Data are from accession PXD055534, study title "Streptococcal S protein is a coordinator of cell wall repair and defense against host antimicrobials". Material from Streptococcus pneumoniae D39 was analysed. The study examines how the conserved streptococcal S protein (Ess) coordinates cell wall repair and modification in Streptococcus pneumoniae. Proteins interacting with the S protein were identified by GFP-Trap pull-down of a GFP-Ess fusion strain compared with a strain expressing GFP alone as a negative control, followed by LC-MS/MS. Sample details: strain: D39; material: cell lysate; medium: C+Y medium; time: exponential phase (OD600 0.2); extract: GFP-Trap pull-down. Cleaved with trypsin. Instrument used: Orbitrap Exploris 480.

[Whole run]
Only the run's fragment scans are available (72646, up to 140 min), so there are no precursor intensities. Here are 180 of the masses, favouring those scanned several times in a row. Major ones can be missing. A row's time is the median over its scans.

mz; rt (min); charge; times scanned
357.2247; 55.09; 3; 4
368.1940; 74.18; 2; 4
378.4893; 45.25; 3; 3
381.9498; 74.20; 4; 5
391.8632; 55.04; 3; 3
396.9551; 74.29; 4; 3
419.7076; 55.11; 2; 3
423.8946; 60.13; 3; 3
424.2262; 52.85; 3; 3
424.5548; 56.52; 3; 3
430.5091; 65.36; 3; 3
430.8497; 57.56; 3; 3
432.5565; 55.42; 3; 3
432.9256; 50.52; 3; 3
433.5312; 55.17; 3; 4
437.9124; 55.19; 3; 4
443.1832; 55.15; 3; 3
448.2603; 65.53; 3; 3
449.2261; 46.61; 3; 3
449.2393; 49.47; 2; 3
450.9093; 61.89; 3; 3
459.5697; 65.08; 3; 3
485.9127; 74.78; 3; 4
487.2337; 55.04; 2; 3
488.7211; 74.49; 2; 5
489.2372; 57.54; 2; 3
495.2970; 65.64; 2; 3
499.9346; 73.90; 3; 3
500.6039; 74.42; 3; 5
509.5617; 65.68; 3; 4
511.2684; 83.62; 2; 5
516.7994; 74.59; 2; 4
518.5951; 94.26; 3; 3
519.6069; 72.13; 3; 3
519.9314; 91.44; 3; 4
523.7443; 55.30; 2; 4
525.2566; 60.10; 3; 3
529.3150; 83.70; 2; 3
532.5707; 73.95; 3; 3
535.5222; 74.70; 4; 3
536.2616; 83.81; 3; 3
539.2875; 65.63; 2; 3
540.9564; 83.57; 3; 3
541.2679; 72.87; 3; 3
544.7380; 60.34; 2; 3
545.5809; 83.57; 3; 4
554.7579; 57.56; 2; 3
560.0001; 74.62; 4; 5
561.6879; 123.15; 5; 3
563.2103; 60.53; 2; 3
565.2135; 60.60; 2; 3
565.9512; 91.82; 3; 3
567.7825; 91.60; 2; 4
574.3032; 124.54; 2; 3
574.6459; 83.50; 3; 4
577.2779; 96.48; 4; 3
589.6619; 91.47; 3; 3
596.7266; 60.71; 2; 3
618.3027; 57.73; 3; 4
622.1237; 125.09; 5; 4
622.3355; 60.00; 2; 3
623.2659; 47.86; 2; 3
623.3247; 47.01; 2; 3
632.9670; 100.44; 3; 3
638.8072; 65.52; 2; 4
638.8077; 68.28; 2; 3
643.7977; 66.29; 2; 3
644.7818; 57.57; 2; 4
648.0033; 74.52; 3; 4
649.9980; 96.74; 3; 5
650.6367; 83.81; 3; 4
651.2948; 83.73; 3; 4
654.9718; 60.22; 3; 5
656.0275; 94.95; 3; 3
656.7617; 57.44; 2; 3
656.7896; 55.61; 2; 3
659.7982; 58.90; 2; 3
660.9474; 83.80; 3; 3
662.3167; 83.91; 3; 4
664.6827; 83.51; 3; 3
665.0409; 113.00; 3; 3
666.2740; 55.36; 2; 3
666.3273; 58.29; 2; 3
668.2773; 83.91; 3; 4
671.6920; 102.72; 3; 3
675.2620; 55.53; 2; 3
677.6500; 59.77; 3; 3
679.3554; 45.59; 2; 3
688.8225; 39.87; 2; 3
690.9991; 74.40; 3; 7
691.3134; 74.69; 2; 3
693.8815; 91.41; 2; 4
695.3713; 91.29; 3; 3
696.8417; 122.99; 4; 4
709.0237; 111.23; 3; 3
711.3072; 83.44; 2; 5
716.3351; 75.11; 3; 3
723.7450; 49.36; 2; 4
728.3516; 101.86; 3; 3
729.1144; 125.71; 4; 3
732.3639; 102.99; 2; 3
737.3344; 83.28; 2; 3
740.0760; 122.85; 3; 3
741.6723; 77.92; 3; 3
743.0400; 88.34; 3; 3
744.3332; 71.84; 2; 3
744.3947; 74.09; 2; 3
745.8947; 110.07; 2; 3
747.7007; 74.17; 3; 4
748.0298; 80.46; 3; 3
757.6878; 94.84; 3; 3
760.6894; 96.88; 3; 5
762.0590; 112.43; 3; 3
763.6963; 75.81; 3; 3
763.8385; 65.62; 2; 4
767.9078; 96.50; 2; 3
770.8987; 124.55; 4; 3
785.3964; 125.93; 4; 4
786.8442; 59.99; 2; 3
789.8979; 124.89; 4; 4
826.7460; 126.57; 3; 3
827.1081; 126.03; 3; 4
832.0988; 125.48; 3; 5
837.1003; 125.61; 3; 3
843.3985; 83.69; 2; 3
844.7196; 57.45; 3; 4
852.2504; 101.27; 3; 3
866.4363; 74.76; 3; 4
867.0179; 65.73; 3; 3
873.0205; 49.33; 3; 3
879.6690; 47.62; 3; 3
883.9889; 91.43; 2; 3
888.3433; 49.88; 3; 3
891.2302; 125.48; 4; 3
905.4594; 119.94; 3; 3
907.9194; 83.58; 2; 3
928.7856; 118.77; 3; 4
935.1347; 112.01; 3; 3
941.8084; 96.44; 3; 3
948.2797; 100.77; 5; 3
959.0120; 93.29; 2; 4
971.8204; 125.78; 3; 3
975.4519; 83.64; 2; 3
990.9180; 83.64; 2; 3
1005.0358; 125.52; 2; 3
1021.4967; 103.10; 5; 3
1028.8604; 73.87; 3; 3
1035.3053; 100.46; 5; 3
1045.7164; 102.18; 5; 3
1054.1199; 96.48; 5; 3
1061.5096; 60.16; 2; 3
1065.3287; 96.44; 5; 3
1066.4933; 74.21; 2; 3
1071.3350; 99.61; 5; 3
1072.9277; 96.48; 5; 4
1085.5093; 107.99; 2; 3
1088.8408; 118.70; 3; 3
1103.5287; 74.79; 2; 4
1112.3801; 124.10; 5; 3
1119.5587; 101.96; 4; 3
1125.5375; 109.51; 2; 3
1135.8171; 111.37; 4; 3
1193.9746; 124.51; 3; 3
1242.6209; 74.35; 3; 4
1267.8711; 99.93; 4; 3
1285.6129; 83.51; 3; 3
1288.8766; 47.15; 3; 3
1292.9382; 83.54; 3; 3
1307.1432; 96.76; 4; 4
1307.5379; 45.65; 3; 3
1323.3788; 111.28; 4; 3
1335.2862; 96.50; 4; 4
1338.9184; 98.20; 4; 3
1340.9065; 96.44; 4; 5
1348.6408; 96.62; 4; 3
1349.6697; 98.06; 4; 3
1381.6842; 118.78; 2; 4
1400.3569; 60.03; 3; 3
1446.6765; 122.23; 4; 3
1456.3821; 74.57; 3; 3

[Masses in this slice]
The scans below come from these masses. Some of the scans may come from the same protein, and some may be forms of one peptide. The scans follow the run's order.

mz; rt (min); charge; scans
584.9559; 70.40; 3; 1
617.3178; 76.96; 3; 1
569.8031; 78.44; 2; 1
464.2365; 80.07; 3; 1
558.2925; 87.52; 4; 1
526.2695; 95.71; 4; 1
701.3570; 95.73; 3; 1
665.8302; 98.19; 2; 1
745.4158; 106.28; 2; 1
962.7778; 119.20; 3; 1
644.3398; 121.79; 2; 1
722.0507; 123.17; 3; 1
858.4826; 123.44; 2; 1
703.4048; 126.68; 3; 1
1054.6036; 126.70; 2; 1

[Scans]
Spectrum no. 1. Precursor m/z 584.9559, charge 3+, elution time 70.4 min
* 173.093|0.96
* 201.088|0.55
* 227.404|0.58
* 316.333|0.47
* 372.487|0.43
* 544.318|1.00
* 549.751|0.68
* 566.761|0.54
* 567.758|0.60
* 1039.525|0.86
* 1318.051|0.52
Leading candidate: AEIDGDIGDSHVGLQAR [possible, 60%]
From: Protein RecA (recA, Q04IM6), if the peptide is right
Fragment ions:
- y5, 544.318
- a2, 173.093
- y10, 1039.525
- b2, 201.088

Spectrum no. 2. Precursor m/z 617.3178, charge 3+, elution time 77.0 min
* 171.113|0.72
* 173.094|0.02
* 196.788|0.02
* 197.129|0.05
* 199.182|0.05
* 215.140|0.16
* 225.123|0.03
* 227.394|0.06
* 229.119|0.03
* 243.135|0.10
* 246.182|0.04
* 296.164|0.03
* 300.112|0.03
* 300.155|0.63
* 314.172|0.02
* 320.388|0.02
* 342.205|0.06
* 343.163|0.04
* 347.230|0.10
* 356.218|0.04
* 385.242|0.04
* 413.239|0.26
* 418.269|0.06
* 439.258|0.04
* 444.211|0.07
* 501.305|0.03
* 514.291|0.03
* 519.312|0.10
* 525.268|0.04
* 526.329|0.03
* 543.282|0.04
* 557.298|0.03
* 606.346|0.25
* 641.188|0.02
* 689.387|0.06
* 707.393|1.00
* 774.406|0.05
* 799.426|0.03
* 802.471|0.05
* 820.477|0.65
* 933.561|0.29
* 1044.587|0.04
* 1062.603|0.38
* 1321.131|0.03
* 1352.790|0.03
Leading candidate: unidentified
Seems to contain ions of: AVELITSTATVK [z=2] - b2 171.113, y2 246.182, b3 300.155, y3 347.230, b4 413.239, y4 418.269, y5 519.312, y6 606.346, y7 707.393, y8 820.477, y9 933.561, y10 1062.603

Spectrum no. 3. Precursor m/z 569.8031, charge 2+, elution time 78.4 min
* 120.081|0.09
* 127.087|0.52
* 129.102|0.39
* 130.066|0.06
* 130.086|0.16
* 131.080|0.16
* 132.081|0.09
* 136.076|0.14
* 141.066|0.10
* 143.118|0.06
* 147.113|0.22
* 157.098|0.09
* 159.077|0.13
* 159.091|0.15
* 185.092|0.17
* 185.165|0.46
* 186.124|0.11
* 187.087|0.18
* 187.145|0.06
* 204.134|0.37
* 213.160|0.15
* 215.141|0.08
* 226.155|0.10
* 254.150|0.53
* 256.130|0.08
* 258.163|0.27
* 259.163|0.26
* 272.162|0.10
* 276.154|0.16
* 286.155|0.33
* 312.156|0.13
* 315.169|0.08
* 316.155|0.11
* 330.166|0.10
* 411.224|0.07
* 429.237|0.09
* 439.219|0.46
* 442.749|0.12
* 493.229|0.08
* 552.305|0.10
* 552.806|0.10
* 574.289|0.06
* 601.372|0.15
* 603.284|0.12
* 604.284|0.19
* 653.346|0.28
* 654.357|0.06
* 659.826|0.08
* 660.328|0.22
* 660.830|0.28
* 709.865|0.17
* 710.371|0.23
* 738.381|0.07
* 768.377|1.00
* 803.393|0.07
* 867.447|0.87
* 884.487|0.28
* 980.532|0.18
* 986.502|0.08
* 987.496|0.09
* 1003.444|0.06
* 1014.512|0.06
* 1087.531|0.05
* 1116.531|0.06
Leading candidate: GTIVDTIYEK [confident, 99%]
From: UDP-N-acetylglucosamine 1-carboxyvinyltransferase (murA1, A0A0H2ZNL3) (or a close relative)
Fragment ions:
- y6, 768.377
- y7, 867.447
- b3-H2O, 254.150
- y3, 439.219
- y1-H2O, 129.102
- y5, 653.346
- y1, 147.113
- y8, 980.532
- y1-NH3, 130.086
- a2, 131.080
- y2, 276.154
- imm(Y), 136.076
- b2, 159.077
- internal DTI-H2O, 312.156
- internal DTI, 330.166
- b2-H2O, 141.066
- b3, 272.162
- y4, 552.305
- internal TIVD, 429.237
- internal DTIY, 493.229

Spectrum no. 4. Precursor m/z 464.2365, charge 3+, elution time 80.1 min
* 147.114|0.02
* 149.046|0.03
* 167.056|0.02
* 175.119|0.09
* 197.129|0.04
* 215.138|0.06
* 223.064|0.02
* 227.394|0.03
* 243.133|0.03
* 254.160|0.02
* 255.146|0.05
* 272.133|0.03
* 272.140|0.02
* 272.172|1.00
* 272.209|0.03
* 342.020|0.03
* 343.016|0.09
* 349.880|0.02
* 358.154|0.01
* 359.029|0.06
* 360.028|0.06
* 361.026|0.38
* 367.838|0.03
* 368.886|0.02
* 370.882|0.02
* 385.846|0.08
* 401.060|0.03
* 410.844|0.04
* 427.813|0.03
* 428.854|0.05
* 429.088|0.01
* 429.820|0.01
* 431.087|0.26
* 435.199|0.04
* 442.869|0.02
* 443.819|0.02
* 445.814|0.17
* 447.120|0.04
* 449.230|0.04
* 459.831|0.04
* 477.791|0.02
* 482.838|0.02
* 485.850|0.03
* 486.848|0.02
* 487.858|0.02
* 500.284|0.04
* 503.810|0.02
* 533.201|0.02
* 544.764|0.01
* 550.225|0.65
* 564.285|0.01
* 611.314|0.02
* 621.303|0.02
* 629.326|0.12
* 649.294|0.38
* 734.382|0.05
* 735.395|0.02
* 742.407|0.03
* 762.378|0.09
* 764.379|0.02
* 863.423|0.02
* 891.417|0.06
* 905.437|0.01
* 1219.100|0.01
Leading candidate: RYDDVLEIDPR [confident, 99%]
From: UDP-N-acetylglucosamine 1-carboxyvinyltransferase (murA1, A0A0H2ZNL3) (or a close relative)
Fragment ions:
- y2, 272.172
- b4, 550.225
- b5, 649.294
- y5, 629.326
- y1, 175.119
- b6, 762.378
- b7, 891.417
- internal LE-CO, 215.138
- y2-NH3, 255.146
- a6, 734.382
- b3, 435.199
- y4, 500.284
- y6, 742.407
- internal LE, 243.133
- a5, 621.303
- b4-NH3, 533.201
- y2-H2O, 254.160
- a7, 863.423
- y5-H2O, 611.314

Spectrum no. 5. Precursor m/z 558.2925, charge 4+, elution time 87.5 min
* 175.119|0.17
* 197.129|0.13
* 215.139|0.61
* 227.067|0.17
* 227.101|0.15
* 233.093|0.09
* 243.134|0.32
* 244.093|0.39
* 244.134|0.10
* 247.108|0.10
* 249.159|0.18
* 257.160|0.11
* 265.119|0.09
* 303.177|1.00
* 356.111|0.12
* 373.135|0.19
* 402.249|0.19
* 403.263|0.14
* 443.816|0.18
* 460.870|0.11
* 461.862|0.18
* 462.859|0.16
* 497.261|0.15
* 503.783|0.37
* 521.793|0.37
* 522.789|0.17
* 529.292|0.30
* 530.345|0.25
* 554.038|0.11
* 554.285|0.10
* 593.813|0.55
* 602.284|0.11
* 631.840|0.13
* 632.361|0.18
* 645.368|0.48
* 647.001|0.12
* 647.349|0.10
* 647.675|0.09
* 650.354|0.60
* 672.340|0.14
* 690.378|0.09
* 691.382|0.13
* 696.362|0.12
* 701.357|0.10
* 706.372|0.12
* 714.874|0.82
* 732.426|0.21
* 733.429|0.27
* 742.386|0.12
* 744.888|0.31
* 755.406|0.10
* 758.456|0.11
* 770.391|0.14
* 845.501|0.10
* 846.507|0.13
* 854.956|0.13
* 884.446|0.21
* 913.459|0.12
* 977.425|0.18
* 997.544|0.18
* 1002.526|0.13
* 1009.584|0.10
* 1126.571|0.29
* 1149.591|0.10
Leading candidate: KYLAEHPEIFDEIDKQVR [confident, 99%]
From: Protein RecA (recA, Q04IM6)
Fragment ions:
- y5, 645.368
- y12²⁺, 744.888
- y4, 530.345
- y3, 402.249
- y1, 175.119
- b11²⁺, 672.340
- y8, 1002.526
- y10²⁺, 631.840
- y11²⁺, 696.362
- b6, 742.386
- y15²⁺, 913.459
- y16³⁺, 647.001
- y2-NH3, 257.160
- y6, 758.456
- precursor-NH3⁴⁺, 554.038
- internal PEIFD, 602.284
- precursor-NH3⁴⁺ isotope, 554.285
- y17³⁺, 701.357
- y9, 1149.591

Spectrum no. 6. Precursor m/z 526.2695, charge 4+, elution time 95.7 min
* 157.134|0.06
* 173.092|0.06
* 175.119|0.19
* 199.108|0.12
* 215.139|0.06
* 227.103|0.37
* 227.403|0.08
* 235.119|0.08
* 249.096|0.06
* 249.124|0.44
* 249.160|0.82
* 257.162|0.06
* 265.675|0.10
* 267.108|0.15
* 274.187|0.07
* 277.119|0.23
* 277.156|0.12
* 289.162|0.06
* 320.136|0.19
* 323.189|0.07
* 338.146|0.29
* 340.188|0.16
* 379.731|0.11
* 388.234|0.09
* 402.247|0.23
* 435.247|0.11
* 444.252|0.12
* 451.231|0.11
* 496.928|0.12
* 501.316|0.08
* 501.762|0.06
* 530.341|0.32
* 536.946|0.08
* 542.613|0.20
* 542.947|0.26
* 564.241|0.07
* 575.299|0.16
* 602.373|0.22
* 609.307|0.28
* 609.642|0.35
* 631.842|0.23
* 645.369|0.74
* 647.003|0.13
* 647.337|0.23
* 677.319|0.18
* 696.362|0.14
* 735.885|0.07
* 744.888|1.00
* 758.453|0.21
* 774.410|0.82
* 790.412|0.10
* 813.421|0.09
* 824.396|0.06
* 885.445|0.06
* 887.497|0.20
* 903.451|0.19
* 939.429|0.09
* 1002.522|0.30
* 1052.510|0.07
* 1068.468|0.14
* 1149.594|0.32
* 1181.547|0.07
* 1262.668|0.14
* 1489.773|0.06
Against scan 5, the neutral mass is about 128.09 Da lighter. Recurring here: scan 5's y5, y6, y8, y9, y10²⁺, y11²⁺, y12²⁺ and y16³⁺.
Leading candidate: YLAEHPEIFDEIDKQVR [confident, 99%]
From: Protein RecA (recA, Q04IM6)
Fragment ions:
- y12²⁺, 744.888
- a2, 249.160
- y5, 645.369
- internal PE, 227.103
- y15³⁺ isotope, 609.642
- y9, 1149.594
- y4, 530.341
- y8, 1002.522
- internal AEH, 338.146
- y15³⁺, 609.307
- y13³⁺ isotope, 542.947
- y3, 402.247
- y16³⁺ isotope, 647.337
- y10²⁺, 631.842
- y6, 758.453
- y13³⁺, 542.613
- y7, 887.497
- y1, 175.119
- internal AEH-H2O, 320.136
- y9²⁺, 575.299
- internal PEI, 340.188
- internal EH, 267.108
- y11²⁺, 696.362
- y10, 1262.668
- y16³⁺, 647.003
- internal PE-CO, 199.108
- y12³⁺, 496.928
- y7²⁺, 444.252
- b2, 277.156
- internal LAEH, 451.231
- y7-H2O²⁺, 435.247
- y6²⁺, 379.731
- y4²⁺, 265.675
- y13²⁺, 813.421
- internal HP, 235.119
- y5²⁺, 323.189
- y12-H2O²⁺, 735.885
- y2, 274.187
- y2-NH3, 257.162
- y8²⁺, 501.762
- internal EH-H2O, 249.096

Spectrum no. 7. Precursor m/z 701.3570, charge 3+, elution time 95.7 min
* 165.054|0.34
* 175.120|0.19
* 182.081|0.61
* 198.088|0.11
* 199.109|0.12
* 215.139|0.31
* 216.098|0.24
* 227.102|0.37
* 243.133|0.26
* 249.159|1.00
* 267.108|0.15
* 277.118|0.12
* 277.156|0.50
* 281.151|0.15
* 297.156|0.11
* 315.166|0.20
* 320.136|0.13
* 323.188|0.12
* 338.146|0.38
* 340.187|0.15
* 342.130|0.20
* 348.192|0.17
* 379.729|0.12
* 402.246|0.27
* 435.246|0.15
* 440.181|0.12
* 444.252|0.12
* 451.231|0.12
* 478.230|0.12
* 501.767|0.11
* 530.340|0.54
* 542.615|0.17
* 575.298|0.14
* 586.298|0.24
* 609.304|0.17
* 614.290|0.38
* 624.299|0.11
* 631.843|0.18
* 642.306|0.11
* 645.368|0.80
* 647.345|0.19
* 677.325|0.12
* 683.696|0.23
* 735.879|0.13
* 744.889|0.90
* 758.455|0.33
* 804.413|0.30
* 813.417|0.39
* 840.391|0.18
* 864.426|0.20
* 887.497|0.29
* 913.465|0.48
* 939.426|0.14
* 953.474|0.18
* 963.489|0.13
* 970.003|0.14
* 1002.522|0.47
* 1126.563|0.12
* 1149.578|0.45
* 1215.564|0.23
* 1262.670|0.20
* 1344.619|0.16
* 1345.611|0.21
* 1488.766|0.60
The same neutral mass as scan 6, at another charge and at about the same time. Recurring here: scan 6's y8²⁺, y9, y9²⁺, y10, y10²⁺, y12²⁺, y13²⁺ and y15³⁺.
Leading candidate: YLAEHPEIFDEIDKQVR [confident, 99%]
From: Protein RecA (recA, Q04IM6)
Fragment ions:
- a2, 249.159
- y12²⁺, 744.889
- y5, 645.368
- y12, 1488.766
- y4, 530.340
- b2, 277.156
- y15²⁺, 913.465
- y8, 1002.522
- y9, 1149.578
- y13²⁺, 813.417
- b5, 614.290
- internal AEH, 338.146
- internal PE, 227.102
- y6, 758.455
- internal EI-CO, 215.139
- y13-H2O²⁺, 804.413
- y7, 887.497
- y3, 402.246
- internal EI, 243.133
- a5, 586.298
- b10, 1215.564
- b11 isotope, 1345.611
- y10, 1262.670
- y1, 175.120
- b7, 840.391
- b8, 953.474
- y10²⁺, 631.843
- y15³⁺, 609.304
- b3, 348.192
- b11, 1344.619
- y7-H2O²⁺, 435.246
- internal EH, 267.108
- internal PEI, 340.187
- y9²⁺, 575.298
- y16²⁺, 970.003
- y12-H2O²⁺, 735.879
- internal AEH-H2O, 320.136
- internal PE-CO, 199.109
- y5²⁺, 323.188
- internal LAEH, 451.231
- y6²⁺, 379.729
- y7²⁺, 444.252
- y8²⁺, 501.767
Apparently also in the isolation window: FEYVSLQTMER [z=2] - b2 277.118, b3 440.181, y7 864.426, y8 963.489, y9 1126.563

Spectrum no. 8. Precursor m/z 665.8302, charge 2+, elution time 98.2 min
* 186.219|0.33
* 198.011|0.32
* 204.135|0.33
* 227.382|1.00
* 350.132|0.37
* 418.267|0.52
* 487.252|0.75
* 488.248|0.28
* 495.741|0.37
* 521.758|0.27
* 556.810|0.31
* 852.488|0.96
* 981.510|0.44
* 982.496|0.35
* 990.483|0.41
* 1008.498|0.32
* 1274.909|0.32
Leading candidate: DSFEGYTLTIGK [probable, 90%]
From: Branched-chain amino acid aminotransferase (SPD_0754, A0A0H2ZPF4)
Fragment ions:
- y8, 852.488
- y4, 418.267
- y9, 981.510
- b3, 350.132
- y2, 204.135

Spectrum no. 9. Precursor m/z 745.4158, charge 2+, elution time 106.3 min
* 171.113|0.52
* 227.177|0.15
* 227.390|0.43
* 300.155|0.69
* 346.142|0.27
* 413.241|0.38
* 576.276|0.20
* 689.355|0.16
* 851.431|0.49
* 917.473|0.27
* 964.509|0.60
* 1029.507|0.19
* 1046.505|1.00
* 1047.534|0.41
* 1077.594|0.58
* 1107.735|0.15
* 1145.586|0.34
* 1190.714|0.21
Leading candidate: AVEILIENYNLAK [probable, 90%]
From: Branched-chain amino acid aminotransferase (SPD_0754, A0A0H2ZPF4)
Fragment ions:
- b3, 300.155
- y8, 964.509
- y9, 1077.594
- b2, 171.113
- y7, 851.431
- b4, 413.241
- internal IL, 227.177

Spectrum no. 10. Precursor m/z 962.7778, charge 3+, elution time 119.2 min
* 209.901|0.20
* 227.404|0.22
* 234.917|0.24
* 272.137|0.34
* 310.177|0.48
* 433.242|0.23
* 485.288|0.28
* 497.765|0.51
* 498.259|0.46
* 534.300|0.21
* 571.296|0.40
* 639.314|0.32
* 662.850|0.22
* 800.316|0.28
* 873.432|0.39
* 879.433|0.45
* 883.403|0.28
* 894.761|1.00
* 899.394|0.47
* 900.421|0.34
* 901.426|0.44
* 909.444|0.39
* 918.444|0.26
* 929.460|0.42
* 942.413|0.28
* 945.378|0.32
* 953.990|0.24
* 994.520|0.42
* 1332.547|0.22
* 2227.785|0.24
Leading candidate: no reliable match

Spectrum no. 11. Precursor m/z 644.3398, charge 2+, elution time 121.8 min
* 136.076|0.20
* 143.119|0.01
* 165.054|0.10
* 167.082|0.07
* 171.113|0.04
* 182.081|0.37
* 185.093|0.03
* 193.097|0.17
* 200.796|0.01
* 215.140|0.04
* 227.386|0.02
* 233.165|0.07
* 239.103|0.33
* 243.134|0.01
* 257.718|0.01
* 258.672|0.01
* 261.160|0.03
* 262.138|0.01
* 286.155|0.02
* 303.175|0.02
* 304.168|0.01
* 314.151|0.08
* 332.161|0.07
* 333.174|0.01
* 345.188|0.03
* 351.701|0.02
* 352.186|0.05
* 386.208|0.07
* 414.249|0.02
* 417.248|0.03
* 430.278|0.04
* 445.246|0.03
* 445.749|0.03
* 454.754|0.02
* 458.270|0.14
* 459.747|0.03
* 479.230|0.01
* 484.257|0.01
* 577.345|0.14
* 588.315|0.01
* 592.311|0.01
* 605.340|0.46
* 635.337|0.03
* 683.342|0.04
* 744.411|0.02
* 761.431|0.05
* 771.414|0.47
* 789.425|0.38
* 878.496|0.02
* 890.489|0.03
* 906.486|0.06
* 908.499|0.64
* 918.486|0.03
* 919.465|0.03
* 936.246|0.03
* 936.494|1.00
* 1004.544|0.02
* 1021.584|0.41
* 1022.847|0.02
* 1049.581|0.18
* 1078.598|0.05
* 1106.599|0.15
Leading candidate: RSTIFPSFIGY [confident, 99%]
From: Small ribosomal subunit protein uS19 (rpsS, Q04MN2)
Fragment ions:
- b8, 936.494
- a8, 908.499
- b7-H2O, 771.414
- b5, 605.340
- a9, 1021.584
- b7, 789.425
- y1, 182.081
- y2, 239.103
- imm(Y), 136.076
- b9, 1049.581
- b10, 1106.599
- a5, 577.345
- b4, 458.270
- internal FPS-H2O, 314.151
- internal FPS, 332.161
- internal IF-CO, 233.165
- internal PS-H2O, 167.082
- b7-H2O²⁺, 386.208
- a7, 761.431
- y3, 352.186
- a10, 1078.598
- internal TI, 215.140
- y6, 683.342
- a4, 430.278
- internal IG, 171.113
- internal PS, 185.093
- internal IFPS, 445.246
- b8-H2O, 918.486
- internal IF, 261.160
- b8-NH3, 919.465
- precursor-H2O²⁺, 635.337
- b8-H2O²⁺, 459.747
- b3, 345.188
- b6²⁺, 351.701
- b5²⁺, 303.175
- internal IG-CO, 143.119
- b5-NH3, 588.315
- internal FPSF, 479.230

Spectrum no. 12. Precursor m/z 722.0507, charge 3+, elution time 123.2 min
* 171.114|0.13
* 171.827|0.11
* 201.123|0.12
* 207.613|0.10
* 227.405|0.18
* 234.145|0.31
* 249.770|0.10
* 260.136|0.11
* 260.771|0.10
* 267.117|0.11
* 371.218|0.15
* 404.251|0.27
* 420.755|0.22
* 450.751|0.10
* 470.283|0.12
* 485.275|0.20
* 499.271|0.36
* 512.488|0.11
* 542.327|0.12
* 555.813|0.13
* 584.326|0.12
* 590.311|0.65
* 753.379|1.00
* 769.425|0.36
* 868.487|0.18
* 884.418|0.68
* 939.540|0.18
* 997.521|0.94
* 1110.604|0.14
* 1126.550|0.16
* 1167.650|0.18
Leading candidate: VAPPFKEAVVEIMYGEGISK [confident, 98%]
From: Protein RecA (recA, Q04IM6)
Fragment ions:
- y7, 753.379
- y9, 997.521
- y8, 884.418
- y6, 590.311
- b7, 769.425
- y2, 234.145
- y4, 404.251
- b11, 1167.650
- b9, 939.540
- y10, 1126.550
- b2, 171.114
- internal IS, 201.123
- b11²⁺, 584.326

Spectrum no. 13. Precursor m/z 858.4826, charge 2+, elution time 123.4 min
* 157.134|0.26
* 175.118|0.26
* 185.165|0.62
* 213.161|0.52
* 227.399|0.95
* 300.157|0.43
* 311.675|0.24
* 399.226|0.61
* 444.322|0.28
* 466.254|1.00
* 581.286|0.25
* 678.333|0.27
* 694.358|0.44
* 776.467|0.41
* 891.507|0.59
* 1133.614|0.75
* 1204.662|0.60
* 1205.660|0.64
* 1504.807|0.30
Leading candidate: VIGEIAELDGQFAIIK [probable, 90%]
From: Branched-chain amino acid aminotransferase (SPD_0754, A0A0H2ZPF4)
Fragment ions:
- y10, 1133.614
- y11 isotope, 1205.660
- a2, 185.165
- b4, 399.226
- y11, 1204.662
- y8, 891.507
- b2, 213.161
- internal IGE, 300.157
- y7, 776.467
- y4, 444.322

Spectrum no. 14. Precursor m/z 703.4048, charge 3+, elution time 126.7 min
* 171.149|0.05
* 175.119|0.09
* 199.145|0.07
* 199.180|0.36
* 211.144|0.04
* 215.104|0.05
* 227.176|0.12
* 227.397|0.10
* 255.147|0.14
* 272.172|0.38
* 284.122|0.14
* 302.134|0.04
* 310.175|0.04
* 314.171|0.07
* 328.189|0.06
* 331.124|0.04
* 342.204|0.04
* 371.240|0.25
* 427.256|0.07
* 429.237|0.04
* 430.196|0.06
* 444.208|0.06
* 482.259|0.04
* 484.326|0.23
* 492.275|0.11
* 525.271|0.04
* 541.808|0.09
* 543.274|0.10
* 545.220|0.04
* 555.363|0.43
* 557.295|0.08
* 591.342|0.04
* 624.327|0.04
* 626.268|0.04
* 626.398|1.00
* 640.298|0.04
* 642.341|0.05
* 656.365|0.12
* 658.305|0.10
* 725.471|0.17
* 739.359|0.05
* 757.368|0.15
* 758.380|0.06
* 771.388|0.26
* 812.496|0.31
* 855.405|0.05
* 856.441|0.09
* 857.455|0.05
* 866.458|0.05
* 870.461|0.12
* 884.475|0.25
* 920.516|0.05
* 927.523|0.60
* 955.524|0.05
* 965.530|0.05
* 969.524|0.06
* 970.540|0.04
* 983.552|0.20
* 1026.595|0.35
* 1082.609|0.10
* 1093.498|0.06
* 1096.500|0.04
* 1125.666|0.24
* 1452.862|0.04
Leading candidate: LIDSGAVDLVVVDSVAALVPR [confident, 99%]
From: Protein RecA (recA, Q04IM6)
Fragment ions:
- y6, 626.398
- y9, 927.523
- y5, 555.363
- y2, 272.172
- a2, 199.180
- y10, 1026.595
- y8, 812.496
- b8, 771.388
- b9, 884.475
- y3, 371.240
- y11, 1125.666
- y4, 484.326
- b10, 983.552
- y7, 725.471
- y2-NH3, 255.147
- internal VDS-H2O, 284.122
- b7, 656.365
- b2, 227.176
- b11, 1082.609
- y1, 175.119
- b6, 557.295
- internal VDLV, 427.256
- internal VV, 199.145
- internal VVD, 314.171
- internal VDL, 328.189
- internal VV-CO, 171.149
- b10-H2O, 965.530
- b9-H2O, 866.458
- internal VD, 215.104
- internal VDS, 302.134
- internal DSGA, 331.124
- b3, 342.204
- y14, 1452.862
- b4, 429.237

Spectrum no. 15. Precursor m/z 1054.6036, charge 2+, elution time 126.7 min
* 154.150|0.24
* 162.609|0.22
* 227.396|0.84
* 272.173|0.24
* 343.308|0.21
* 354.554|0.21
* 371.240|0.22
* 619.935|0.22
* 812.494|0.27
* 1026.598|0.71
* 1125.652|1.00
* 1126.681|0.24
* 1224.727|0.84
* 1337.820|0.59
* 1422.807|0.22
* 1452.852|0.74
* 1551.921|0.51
The same neutral mass as scan 14, at another charge and at about the same time. Recurring here: that scan's y2, y3, y8, y10, y11 and y14.
Leading candidate: LIDSGAVDLVVVDSVAALVPR [probable, 90%]
From: Protein RecA (recA, Q04IM6)
Fragment ions:
- y11, 1125.652
- y12, 1224.727
- y14, 1452.852
- y10, 1026.598
- y13, 1337.820
- y15, 1551.921
- y8, 812.494
- y2, 272.173
- y3, 371.240

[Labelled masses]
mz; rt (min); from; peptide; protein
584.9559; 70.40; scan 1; AEIDGDIGDSHVGLQAR (uncertain); recA, if the peptide is right
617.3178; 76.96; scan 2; unknown; -
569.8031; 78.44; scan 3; GTIVDTIYEK; murA1 (or a close relative)
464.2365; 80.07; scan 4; RYDDVLEIDPR; murA1 (or a close relative)
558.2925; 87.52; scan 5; KYLAEHPEIFDEIDKQVR; recA
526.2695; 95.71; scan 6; YLAEHPEIFDEIDKQVR; recA
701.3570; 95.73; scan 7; YLAEHPEIFDEIDKQVR; recA
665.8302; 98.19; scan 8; DSFEGYTLTIGK; Branched-chain amino acid aminotransferase (A0A0H2ZPF4)
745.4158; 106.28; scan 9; AVEILIENYNLAK; Branched-chain amino acid aminotransferase (A0A0H2ZPF4)
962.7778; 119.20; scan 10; unknown; -
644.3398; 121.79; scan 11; RSTIFPSFIGY; rpsS
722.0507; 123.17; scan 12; VAPPFKEAVVEIMYGEGISK; recA
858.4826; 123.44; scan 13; VIGEIAELDGQFAIIK; Branched-chain amino acid aminotransferase (A0A0H2ZPF4)
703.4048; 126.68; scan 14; LIDSGAVDLVVVDSVAALVPR; recA
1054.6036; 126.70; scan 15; LIDSGAVDLVVVDSVAALVPR; recA

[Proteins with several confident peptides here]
- Scans 3 and 4: 2 peptides of UDP-N-acetylglucosamine 1-carboxyvinyltransferase (murA1, A0A0H2ZNL3). These scans cover residues 66-76 and 322-331 of its 419 residues. Each could also come from a close relative.
- Scans 5, 6, 7, 12, 14 and 15: 4 peptides of Protein RecA (recA, Q04IM6). These scans cover residues 145-165, 268-287 and 324-341 of its 388 residues. Scan 1 may belong here too.
- Scans 8, 9 and 13: 3 peptides of Branched-chain amino acid aminotransferase (SPD_0754, A0A0H2ZPF4). These scans cover residues 22-33, 35-50 and 64-76 of its 76 residues.